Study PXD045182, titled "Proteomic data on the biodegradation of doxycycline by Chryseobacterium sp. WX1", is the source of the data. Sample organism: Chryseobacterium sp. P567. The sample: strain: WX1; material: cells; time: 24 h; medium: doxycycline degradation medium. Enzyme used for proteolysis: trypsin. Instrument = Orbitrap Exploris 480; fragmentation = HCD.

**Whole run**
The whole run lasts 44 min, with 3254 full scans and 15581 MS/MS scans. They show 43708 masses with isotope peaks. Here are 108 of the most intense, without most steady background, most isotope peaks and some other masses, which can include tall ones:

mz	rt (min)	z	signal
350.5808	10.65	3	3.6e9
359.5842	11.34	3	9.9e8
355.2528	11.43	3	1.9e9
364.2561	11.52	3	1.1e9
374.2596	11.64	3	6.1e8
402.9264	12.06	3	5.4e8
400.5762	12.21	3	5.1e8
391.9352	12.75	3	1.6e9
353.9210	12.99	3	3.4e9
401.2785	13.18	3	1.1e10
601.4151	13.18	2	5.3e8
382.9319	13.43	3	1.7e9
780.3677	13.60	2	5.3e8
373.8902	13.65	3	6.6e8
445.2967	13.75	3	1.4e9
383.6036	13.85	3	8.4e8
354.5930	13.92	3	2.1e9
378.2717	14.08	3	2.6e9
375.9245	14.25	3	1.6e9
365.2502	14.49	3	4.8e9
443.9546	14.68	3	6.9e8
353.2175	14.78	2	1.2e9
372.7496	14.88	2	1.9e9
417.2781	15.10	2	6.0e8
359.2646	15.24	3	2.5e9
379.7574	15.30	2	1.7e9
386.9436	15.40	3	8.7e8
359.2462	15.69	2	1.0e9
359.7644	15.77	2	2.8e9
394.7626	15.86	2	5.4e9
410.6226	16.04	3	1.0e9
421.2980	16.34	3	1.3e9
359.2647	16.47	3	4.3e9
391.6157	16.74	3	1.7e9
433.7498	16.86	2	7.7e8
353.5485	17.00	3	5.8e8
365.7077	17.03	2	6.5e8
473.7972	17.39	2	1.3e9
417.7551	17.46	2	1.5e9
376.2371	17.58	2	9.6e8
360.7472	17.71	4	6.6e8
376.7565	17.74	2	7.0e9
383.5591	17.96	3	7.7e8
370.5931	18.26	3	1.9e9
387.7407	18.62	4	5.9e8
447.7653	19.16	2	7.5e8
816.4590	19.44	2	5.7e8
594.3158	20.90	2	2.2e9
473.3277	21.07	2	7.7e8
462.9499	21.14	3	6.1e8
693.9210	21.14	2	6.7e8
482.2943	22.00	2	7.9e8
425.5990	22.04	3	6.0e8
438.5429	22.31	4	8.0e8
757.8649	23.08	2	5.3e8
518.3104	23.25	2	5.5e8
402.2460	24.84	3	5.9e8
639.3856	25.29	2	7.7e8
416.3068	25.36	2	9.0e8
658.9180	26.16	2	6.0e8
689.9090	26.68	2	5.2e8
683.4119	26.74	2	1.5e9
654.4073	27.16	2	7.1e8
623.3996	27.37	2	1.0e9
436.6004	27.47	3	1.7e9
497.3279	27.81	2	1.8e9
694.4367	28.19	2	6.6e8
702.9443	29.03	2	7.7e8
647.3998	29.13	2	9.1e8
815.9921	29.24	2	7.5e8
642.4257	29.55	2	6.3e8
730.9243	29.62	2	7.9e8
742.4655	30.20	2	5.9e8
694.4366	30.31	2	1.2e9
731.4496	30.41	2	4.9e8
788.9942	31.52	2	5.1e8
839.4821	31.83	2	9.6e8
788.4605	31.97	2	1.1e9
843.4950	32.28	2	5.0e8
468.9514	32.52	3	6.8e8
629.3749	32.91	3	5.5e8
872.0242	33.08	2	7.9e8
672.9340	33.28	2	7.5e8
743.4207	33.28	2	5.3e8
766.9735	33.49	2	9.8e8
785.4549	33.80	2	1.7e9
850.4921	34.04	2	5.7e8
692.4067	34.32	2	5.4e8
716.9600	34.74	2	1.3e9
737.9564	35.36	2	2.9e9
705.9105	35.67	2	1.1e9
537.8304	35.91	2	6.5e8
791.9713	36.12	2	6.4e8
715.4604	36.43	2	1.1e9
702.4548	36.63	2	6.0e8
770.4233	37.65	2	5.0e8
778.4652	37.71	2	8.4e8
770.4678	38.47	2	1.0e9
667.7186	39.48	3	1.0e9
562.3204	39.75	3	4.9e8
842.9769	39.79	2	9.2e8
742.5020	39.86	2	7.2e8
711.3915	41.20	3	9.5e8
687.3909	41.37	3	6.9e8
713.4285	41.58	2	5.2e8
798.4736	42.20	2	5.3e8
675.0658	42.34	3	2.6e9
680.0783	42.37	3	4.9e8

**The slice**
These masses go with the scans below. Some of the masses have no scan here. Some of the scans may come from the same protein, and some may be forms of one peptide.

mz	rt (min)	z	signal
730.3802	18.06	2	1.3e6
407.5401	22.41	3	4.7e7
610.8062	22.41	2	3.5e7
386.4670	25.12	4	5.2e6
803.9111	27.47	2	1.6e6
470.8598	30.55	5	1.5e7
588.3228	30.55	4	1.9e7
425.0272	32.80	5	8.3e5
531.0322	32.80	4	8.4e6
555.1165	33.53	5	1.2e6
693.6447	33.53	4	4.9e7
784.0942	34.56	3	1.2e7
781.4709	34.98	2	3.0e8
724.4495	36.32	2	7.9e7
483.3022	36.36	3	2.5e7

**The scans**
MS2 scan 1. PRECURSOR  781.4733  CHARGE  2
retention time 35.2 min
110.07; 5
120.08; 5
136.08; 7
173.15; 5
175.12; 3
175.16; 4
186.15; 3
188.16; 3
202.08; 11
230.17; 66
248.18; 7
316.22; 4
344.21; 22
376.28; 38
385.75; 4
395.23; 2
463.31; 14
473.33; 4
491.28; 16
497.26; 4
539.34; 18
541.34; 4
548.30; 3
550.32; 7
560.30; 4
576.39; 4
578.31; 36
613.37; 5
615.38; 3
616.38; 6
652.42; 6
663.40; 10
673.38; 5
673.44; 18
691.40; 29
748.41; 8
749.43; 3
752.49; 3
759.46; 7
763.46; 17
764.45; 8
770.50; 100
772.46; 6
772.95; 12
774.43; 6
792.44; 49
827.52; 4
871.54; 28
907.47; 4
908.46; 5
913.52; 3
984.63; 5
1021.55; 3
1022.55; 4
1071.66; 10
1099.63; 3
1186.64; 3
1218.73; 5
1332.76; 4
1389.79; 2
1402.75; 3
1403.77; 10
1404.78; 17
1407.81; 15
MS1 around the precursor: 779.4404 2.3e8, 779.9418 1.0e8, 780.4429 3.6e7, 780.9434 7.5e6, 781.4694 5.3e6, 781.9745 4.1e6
Sequence: (+229.16)-NFSITPPLSK(+229.16), very strong, 99%
Source protein: OmpA family protein (EU348_11990, A0A411DNB2, Chryseobacterium indologenes)
Assignments:
770.50 y5
230.17 intact tag
792.44 b5
376.28 y1
578.31 b3
691.40 b4
871.54 y6
344.21 b1
673.44 y4
491.28 b2
463.31 y2
772.95 parent-NH3++
663.40 a4
1071.66 y8
764.45 a5
550.32 a3
774.43 b5-H2O
1218.73 y9
673.38 b4-H2O
984.63 y7
120.08 F immonium
385.75 y5++
316.22 a1
560.30 b3-H2O
576.39 y3
1099.63 b8
752.49 y5-H2O
395.23 int PPLS

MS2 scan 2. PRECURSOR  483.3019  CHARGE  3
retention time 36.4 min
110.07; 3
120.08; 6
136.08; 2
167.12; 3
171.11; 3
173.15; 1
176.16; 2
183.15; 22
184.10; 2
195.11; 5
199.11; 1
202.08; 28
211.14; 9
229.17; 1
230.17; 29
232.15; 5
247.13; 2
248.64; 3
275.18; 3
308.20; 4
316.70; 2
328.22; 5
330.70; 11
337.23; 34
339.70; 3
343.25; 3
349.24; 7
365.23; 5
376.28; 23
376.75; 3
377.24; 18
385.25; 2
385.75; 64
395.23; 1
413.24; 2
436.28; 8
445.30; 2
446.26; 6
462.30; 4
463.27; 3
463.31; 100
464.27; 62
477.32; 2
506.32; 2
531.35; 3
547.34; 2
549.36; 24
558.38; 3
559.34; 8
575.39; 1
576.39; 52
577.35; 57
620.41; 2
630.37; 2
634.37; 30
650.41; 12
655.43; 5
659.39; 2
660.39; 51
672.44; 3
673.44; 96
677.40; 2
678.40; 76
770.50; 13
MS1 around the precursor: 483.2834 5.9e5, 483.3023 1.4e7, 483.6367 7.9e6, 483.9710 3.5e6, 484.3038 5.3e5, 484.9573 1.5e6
Relative to scan 1, this peptide measures about 114.05 Da lighter. The peaks in common include that scan's y1, y2, y3, y4, y5 and y5++. Shifted by that mass: that scan's b2 to 377.24 (b1 here), b3 to 464.27 (b2 here), b4 to 577.35 (b3 here), b5 to 678.40 (b4 here).
Sequence: (+229.16)-FSITPPLSK(+229.16), very strong, 99%
Source protein: OmpA family protein (EU348_11990, A0A411DNB2, Chryseobacterium indologenes)
Assignments:
463.31 y2
673.44 y4
678.40 b4
385.75 y5++
464.27 b2
577.35 b3
576.39 y3
660.39 b4-H2O
337.23 y4++
230.17 intact tag
549.36 a3
376.28 y1
183.15 int PL-CO
377.24 b1
770.50 y5
650.41 a4
211.14 int PL
436.28 y6++
559.34 b3-H2O
349.24 a1
120.08 F immonium
446.26 b2-H2O
328.22 y4-H2O++
655.43 y4-H2O
195.11 int PP
308.20 int PPL
167.12 int PP-CO
376.75 y5-H2O++
558.38 y3-H2O
171.11 int TP-CO
445.30 y2-H2O
199.11 int TP
395.23 int PPLS

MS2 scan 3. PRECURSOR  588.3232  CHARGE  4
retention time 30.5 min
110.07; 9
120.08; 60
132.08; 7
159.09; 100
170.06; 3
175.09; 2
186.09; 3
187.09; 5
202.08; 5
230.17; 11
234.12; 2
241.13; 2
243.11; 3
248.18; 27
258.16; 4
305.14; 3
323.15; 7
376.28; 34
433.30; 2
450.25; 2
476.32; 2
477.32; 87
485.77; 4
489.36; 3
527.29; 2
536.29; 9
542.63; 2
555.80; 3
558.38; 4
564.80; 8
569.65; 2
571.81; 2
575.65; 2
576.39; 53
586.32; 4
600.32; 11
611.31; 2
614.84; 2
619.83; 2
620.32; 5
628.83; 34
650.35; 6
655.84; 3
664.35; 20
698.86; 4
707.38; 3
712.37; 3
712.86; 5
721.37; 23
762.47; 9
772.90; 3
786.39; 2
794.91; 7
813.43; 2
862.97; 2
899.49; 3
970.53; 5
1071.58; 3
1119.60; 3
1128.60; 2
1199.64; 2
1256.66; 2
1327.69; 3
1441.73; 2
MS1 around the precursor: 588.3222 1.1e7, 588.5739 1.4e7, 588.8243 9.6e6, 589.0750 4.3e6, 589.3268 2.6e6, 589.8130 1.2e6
Sequence: (+229.16)-ANHFTVATGAGANFWVTK(+229.16), very strong, 99%
Source protein: OmpA family protein (EU348_11990, A0A411DNB2, Chryseobacterium indologenes)
Assignments:
159.09 W immonium
477.32 y2
120.08 F immonium
576.39 y3
628.83 b11++
376.28 y1
721.37 b13++
664.35 b12++
600.32 b10++
230.17 intact tag
110.07 H immonium
762.47 y4
536.29 b8++
564.80 b9++
794.91 b14++
970.53 b7
620.32 b11-NH3++
712.86 b13-NH3++
485.77 b7++
558.38 y3-H2O
186.09 int AN
1071.58 b8
555.80 b9-H2O++
899.49 b6
243.11 int GAN
655.84 b12-NH3++
712.37 b13-H2O++
1327.69 b12
1441.73 b13
1256.66 b11
1199.64 b10
619.83 b11-H2O++
450.25 b6++
527.29 b8-H2O++
1128.60 b9
786.39 b14-NH3++

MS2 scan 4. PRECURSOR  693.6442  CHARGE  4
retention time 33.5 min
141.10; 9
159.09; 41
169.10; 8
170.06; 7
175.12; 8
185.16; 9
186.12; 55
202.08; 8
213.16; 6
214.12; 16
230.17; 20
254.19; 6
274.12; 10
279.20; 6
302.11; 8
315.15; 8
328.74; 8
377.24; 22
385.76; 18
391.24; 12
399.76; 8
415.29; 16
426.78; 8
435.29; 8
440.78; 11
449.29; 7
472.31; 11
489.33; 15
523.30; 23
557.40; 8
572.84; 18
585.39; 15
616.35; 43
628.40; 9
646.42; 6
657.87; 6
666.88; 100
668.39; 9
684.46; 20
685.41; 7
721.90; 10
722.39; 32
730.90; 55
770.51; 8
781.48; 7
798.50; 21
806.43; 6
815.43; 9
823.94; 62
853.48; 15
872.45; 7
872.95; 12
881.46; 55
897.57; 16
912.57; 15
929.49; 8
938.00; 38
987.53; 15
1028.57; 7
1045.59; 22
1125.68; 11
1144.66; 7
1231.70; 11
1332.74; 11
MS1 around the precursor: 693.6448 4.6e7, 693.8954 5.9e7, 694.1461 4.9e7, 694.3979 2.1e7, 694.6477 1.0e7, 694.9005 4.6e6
Sequence: NVGK(+229.16)GLVIDWQTSVGNVENK(+229.16)R, very strong, 99%
Source protein: OmpA family protein (EU348_11990, A0A411DNB2, Chryseobacterium indologenes)
Assignments:
666.88 y10++
823.94 y12++
881.46 y13++
186.12 a2
730.90 y11++
616.35 y9++
159.09 W immonium
938.00 y14++
722.39 y11-NH3++
523.30 y7++
1045.59 y7
798.50 b6
230.17 intact tag
572.84 y8++
214.12 b2
897.57 b7
415.29 int GK(+229.16)
585.39 int GK(+229.16)GL
987.53 y15++
853.48 y19+++
872.95 y13-NH3++
391.24 b6-NH3++
440.78 b7-NH3++
1125.68 b9
1332.74 y10
472.31 int NK(+229.16)
1231.70 y9
274.12 int DW-CO
721.90 y11-H2O++
185.16 int LV-CO
628.40 b4
815.43 y12-NH3++
668.39 b5-NH3
302.11 int DW
770.51 a6
175.12 y1
929.49 y14-NH3++
315.15 int WQ
399.76 b6++
1144.66 y8
872.45 y13-H2O++
1028.57 y7-NH3
781.48 b6-NH3
449.29 b7++
646.42 y3
657.87 y10-H2O++
213.16 int LV

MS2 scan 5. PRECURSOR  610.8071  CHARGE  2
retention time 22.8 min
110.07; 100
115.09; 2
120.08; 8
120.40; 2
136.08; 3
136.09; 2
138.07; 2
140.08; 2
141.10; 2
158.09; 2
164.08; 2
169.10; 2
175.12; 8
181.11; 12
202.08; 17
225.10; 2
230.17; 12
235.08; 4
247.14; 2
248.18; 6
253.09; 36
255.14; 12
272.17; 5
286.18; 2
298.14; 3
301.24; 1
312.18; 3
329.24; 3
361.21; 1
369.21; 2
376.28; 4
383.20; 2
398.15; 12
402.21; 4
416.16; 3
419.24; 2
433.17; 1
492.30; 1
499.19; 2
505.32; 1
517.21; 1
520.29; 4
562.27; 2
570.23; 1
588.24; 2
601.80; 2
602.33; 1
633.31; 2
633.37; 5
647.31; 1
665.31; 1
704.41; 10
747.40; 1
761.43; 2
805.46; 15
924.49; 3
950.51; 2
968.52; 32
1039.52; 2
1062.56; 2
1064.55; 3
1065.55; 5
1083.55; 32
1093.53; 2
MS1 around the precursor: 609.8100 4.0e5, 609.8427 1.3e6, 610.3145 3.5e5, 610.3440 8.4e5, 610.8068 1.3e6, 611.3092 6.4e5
Sequence: HDYTALTFPR, very strong, 99%
Source protein: OmpA family protein (EU348_11990, A0A411DNB2, Chryseobacterium indologenes)
Assignments:
110.07 H immonium
253.09 b2
968.52 y8
1083.55 y9
805.46 y7
255.14 y2-NH3
398.15 b3-H2O
704.41 y6
175.12 y1
120.08 F immonium
272.17 y2
633.37 y5
520.29 y4
235.08 b2-H2O
402.21 y3-NH3
416.16 b3
136.08 Y immonium
419.24 y3
225.10 a2
601.80 parent-H2O++
588.24 b5
950.51 y8-H2O
499.19 b4-H2O
158.09 y1-NH3
286.18 int TAL
570.23 b5-H2O
517.21 b4

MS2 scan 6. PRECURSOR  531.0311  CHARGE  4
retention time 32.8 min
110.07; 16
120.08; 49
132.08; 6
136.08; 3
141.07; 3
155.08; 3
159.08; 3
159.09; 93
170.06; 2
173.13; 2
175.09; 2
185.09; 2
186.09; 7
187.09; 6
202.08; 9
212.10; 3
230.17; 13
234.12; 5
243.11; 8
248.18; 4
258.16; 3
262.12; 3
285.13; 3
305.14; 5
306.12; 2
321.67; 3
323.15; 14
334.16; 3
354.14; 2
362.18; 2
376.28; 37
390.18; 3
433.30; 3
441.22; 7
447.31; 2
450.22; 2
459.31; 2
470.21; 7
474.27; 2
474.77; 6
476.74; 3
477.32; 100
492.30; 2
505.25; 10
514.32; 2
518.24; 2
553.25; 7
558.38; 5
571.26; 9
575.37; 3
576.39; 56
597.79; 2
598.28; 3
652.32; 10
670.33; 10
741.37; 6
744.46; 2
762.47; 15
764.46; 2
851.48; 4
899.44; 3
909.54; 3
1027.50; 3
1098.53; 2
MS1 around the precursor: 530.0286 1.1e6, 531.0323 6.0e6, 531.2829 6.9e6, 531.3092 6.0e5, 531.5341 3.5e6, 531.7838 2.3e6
Against scan 3, the neutral mass is about 229.17 Da lighter. The peaks in common include scan 3's y1, y2, y3 and y4. Moved by the same mass, divided by the ion's charge: that scan's b6 to 670.33, b7 to 741.37, b9 to 899.44, b9++ to 450.22, b11 to 1027.50.
Sequence: ANHFTVATGAGANFWVTK(+229.16), very strong, 99%
Source protein: OmpA family protein (EU348_11990, A0A411DNB2, Chryseobacterium indologenes)
Assignments:
477.32 y2
159.09 W immonium
576.39 y3
120.08 F immonium
376.28 y1
110.07 H immonium
762.47 y4
323.15 b3
230.17 intact tag
670.33 b6
505.25 b11-H2O++
652.32 b6-H2O
571.26 b5
243.11 int GAN
553.25 b5-H2O
470.21 b4
186.09 b2
441.22 b9-H2O++
741.37 b7
305.14 b3-H2O
558.38 y3-H2O
234.12 int NF-CO
285.13 int HF
262.12 int NF
476.74 b10-H2O++
1027.50 b11
159.08 int TG
334.16 int FW
390.18 int GANF
909.54 y5
899.44 b9
141.07 int TG-H2O
598.28 b13-NH3++
306.12 b3-NH3
459.31 y2-H2O
362.18 b7-H2O++
744.46 y4-H2O
1098.53 b12
597.79 b13-H2O++
450.22 b9++

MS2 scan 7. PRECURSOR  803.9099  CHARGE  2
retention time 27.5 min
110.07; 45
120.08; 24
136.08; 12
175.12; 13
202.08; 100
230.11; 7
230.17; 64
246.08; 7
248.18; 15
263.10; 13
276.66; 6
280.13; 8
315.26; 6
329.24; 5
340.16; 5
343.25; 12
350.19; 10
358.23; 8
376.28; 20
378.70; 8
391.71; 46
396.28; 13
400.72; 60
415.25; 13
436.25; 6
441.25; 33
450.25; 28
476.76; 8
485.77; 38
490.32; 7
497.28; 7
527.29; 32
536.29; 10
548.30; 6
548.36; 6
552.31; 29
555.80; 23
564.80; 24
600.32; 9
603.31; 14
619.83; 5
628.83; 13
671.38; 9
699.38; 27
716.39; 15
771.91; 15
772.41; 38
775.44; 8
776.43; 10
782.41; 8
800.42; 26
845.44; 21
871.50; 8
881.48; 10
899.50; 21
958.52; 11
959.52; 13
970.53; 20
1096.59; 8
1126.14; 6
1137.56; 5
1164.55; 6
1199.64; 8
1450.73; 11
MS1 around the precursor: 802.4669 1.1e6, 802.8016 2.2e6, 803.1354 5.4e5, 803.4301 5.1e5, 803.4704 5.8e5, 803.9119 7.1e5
Compared with scan 3, this peptide measures about 743.46 Da lighter. The peaks in common include scan 3's b6, b7, b7++, b8++, b9++, b10, b10++ and b11++.
Sequence: (+229.16)-ANHFTVATGAGANF, very strong, 99%
Source protein: OmpA family protein (EU348_11990, A0A411DNB2, Chryseobacterium indologenes)
Assignments:
230.17 intact tag
110.07 H immonium
485.77 b7++
527.29 b8-H2O++
552.31 b3
699.38 b4
800.42 b5
120.08 F immonium
564.80 b9++
555.80 b9-H2O++
899.50 b6
970.53 b7
263.10 y2-NH3
628.83 b11++
415.25 b2
536.29 b8++
881.48 b6-H2O
600.32 b10++
671.38 a4
871.50 a6
782.41 b5-H2O
1199.64 b10
280.13 y2
476.76 b7-H2O++
230.11 int ATG
619.83 b11-H2O++

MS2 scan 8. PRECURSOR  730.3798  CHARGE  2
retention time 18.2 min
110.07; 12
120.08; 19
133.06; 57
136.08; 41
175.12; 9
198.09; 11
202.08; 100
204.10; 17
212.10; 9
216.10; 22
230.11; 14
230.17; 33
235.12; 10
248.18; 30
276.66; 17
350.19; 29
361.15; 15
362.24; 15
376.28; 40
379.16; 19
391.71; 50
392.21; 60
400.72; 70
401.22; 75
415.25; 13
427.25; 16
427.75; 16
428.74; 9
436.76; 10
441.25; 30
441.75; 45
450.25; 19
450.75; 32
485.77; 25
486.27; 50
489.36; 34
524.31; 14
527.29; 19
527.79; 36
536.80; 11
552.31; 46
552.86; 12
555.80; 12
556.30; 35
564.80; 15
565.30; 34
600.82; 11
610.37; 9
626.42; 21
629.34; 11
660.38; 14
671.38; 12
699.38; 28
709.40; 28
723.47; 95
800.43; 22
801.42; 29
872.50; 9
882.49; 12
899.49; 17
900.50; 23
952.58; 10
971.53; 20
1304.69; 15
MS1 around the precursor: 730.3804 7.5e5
Relative to scan 7, the neutral mass is about 147.06 Da lighter. The peaks in common include scan 7's b2, b3, b4, b5, b6, b7++ and b9++.
Sequence: (+229.16)-ANHFTVATGAGAN, very strong, 99%
Source protein: OmpA family protein (EU348_11990, A0A411DNB2, Chryseobacterium indologenes)
Assignments:
133.06 y1
552.31 b3
230.17 intact tag
441.25 b6-H2O++
699.38 b4
485.77 b7++
800.43 b5
120.08 F immonium
450.25 b6++
527.29 b8-H2O++
899.49 b6
204.10 y2
564.80 b9++
524.31 a3
230.11 int ATG
415.25 b2
671.38 a4
555.80 b9-H2O++
110.07 H immonium
212.10 int ATG-H2O

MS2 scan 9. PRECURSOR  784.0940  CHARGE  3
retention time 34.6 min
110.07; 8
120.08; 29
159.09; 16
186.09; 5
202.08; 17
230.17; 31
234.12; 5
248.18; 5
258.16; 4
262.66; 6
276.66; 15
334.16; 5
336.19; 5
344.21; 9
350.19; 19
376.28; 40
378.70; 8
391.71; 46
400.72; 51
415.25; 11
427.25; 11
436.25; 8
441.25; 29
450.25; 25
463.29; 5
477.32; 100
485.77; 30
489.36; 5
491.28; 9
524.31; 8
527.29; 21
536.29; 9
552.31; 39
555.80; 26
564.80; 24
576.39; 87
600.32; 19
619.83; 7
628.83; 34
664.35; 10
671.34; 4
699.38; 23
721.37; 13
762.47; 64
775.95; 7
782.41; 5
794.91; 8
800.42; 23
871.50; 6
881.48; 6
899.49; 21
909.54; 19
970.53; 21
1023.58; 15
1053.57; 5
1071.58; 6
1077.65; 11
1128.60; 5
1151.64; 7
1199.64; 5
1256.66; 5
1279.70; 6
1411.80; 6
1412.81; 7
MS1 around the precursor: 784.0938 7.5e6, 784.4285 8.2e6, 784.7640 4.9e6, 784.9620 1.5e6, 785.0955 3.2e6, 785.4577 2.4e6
The same neutral mass as scan 3, at another charge, but 4 min later. Recurring here: that scan's b11++, b12++, b13++, b14++, y1, y2, y3 and y4.
Sequence: (+229.16)-ANHFTVATGAGANFWVTK(+229.16), very strong, 99%
Source protein: OmpA family protein (EU348_11990, A0A411DNB2, Chryseobacterium indologenes)
Assignments:
477.32 y2
576.39 y3
762.47 y4
400.72 b5++
391.71 b5-H2O++
376.28 y1
552.31 b3
628.83 b11++
230.17 intact tag
485.77 b7++
120.08 F immonium
441.25 b6-H2O++
555.80 b9-H2O++
450.25 b6++
564.80 b9++
699.38 b4
800.42 b5
527.29 b8-H2O++
899.49 b6
970.53 b7
600.32 b10++
350.19 b4++
909.54 y5
159.09 W immonium
1023.58 y6
276.66 b3++
721.37 b13++
415.25 b2
664.35 b12++
536.29 b8++
794.91 b14++
524.31 a3
110.07 H immonium
1151.64 y8
619.83 b11-H2O++
1279.70 y10
1071.58 b8
871.50 a6
881.48 b6-H2O
1199.64 b10
186.09 int AN
1053.57 b8-H2O
334.16 int FW
1256.66 b11
1128.60 b9
782.41 b5-H2O

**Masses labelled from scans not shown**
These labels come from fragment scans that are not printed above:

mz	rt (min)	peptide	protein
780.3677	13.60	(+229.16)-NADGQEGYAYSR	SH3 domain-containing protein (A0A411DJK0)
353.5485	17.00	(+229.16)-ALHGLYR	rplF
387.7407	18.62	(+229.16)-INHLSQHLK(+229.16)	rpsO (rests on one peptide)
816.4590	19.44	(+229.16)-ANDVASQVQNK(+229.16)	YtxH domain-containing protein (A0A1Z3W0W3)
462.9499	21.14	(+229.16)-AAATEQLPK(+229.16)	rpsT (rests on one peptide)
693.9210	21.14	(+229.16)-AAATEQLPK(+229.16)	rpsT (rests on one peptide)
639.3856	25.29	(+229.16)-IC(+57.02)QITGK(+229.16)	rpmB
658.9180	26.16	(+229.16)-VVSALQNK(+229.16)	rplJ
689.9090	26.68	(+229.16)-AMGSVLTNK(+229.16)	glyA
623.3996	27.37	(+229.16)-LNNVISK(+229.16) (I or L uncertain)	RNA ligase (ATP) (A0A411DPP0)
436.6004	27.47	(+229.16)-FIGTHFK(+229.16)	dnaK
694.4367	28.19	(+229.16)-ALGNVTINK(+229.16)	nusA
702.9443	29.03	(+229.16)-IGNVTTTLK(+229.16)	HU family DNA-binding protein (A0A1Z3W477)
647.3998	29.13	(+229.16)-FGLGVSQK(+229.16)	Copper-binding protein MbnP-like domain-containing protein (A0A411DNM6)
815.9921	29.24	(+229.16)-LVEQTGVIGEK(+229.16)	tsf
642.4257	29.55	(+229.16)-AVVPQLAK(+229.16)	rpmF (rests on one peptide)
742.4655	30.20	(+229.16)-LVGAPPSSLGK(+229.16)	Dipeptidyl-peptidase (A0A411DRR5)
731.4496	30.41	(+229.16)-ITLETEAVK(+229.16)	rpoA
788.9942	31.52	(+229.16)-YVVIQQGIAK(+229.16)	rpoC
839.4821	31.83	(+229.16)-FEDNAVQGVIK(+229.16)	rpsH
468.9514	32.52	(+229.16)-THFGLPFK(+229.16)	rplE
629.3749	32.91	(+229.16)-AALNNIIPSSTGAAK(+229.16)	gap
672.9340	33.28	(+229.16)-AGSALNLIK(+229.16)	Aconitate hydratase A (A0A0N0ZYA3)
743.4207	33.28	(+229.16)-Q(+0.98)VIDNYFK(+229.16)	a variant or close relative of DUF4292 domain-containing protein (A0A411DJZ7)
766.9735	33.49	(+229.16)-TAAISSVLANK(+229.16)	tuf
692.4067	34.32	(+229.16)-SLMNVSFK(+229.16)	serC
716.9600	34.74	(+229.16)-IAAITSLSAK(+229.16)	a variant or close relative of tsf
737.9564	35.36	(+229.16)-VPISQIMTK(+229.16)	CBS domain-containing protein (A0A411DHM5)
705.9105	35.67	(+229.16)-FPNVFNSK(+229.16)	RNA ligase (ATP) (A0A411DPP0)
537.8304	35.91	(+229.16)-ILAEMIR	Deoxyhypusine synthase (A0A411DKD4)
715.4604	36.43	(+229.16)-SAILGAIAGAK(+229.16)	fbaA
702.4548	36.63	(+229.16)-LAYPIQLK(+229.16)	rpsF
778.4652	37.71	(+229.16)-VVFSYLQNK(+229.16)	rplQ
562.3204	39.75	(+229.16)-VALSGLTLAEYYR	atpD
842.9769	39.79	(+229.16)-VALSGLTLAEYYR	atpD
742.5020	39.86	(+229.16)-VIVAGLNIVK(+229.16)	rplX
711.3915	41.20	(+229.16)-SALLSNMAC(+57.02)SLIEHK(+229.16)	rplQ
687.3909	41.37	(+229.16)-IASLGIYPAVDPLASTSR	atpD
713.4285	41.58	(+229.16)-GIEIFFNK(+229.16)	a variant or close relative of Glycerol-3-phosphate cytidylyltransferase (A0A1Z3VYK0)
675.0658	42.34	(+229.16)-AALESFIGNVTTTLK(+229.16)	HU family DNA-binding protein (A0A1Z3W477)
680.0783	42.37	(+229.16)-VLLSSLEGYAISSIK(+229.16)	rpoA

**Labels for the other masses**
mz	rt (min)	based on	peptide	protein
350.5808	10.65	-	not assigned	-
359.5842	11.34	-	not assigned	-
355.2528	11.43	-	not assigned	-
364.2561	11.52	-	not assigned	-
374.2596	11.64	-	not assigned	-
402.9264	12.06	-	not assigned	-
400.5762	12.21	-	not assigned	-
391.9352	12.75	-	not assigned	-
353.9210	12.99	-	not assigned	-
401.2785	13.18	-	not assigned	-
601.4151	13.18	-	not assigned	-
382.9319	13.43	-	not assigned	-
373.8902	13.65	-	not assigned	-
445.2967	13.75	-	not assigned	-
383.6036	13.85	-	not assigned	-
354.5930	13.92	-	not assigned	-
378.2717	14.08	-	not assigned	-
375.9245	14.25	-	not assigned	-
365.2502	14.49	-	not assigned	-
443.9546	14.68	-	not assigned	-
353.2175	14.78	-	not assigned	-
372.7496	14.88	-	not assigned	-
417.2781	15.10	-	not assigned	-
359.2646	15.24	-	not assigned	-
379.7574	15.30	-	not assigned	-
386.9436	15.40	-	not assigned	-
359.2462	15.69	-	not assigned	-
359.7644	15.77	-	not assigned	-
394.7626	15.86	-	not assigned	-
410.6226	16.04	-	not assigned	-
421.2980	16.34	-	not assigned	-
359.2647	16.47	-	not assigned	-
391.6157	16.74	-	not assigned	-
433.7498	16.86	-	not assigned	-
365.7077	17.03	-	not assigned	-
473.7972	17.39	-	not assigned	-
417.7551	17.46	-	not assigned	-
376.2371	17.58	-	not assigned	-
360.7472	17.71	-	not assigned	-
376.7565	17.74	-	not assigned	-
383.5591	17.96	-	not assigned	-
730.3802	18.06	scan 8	(+229.16)-ANHFTVATGAGAN	OmpA family protein (A0A411DNB2)
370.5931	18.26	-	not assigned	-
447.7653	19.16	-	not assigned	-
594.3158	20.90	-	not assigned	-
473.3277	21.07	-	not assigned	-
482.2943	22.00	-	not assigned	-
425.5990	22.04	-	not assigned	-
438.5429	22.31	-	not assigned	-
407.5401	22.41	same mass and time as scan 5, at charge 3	HDYTALTFPR	OmpA family protein (A0A411DNB2)
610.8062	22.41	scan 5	HDYTALTFPR	OmpA family protein (A0A411DNB2)
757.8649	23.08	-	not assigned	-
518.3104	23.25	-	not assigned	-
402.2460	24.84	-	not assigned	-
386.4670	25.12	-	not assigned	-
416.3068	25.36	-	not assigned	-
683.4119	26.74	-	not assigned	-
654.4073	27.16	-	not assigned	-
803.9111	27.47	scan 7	(+229.16)-ANHFTVATGAGANF	OmpA family protein (A0A411DNB2)
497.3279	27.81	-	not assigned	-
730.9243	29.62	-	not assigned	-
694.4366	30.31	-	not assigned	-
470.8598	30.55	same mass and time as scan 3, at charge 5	(+229.16)-ANHFTVATGAGANFWVTK(+229.16)	OmpA family protein (A0A411DNB2)
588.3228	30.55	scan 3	(+229.16)-ANHFTVATGAGANFWVTK(+229.16)	OmpA family protein (A0A411DNB2)
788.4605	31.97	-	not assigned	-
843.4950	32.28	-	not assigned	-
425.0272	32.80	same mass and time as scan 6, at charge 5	ANHFTVATGAGANFWVTK(+229.16)	OmpA family protein (A0A411DNB2)
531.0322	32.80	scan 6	ANHFTVATGAGANFWVTK(+229.16)	OmpA family protein (A0A411DNB2)
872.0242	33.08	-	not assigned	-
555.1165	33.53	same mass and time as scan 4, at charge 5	NVGK(+229.16)GLVIDWQTSVGNVENK(+229.16)R	OmpA family protein (A0A411DNB2)
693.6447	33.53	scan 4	NVGK(+229.16)GLVIDWQTSVGNVENK(+229.16)R	OmpA family protein (A0A411DNB2)
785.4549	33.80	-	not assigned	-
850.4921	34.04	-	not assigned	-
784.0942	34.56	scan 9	(+229.16)-ANHFTVATGAGANFWVTK(+229.16)	OmpA family protein (A0A411DNB2)
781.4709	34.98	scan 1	(+229.16)-NFSITPPLSK(+229.16)	OmpA family protein (A0A411DNB2)
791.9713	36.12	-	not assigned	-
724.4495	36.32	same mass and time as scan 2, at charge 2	(+229.16)-FSITPPLSK(+229.16)	OmpA family protein (A0A411DNB2)
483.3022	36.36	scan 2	(+229.16)-FSITPPLSK(+229.16)	OmpA family protein (A0A411DNB2)
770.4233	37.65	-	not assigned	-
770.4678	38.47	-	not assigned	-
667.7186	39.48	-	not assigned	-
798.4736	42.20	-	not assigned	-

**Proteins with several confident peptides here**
- Scans 1, 2, 3, 4, 5, 6, 7, 8 and 9: 7 peptides of OmpA family protein (EU348_11990, A0A411DNB2, Chryseobacterium indologenes). These scans cover residues 64-73, 79-99, 142-151 and 176-193 of its 503 residues.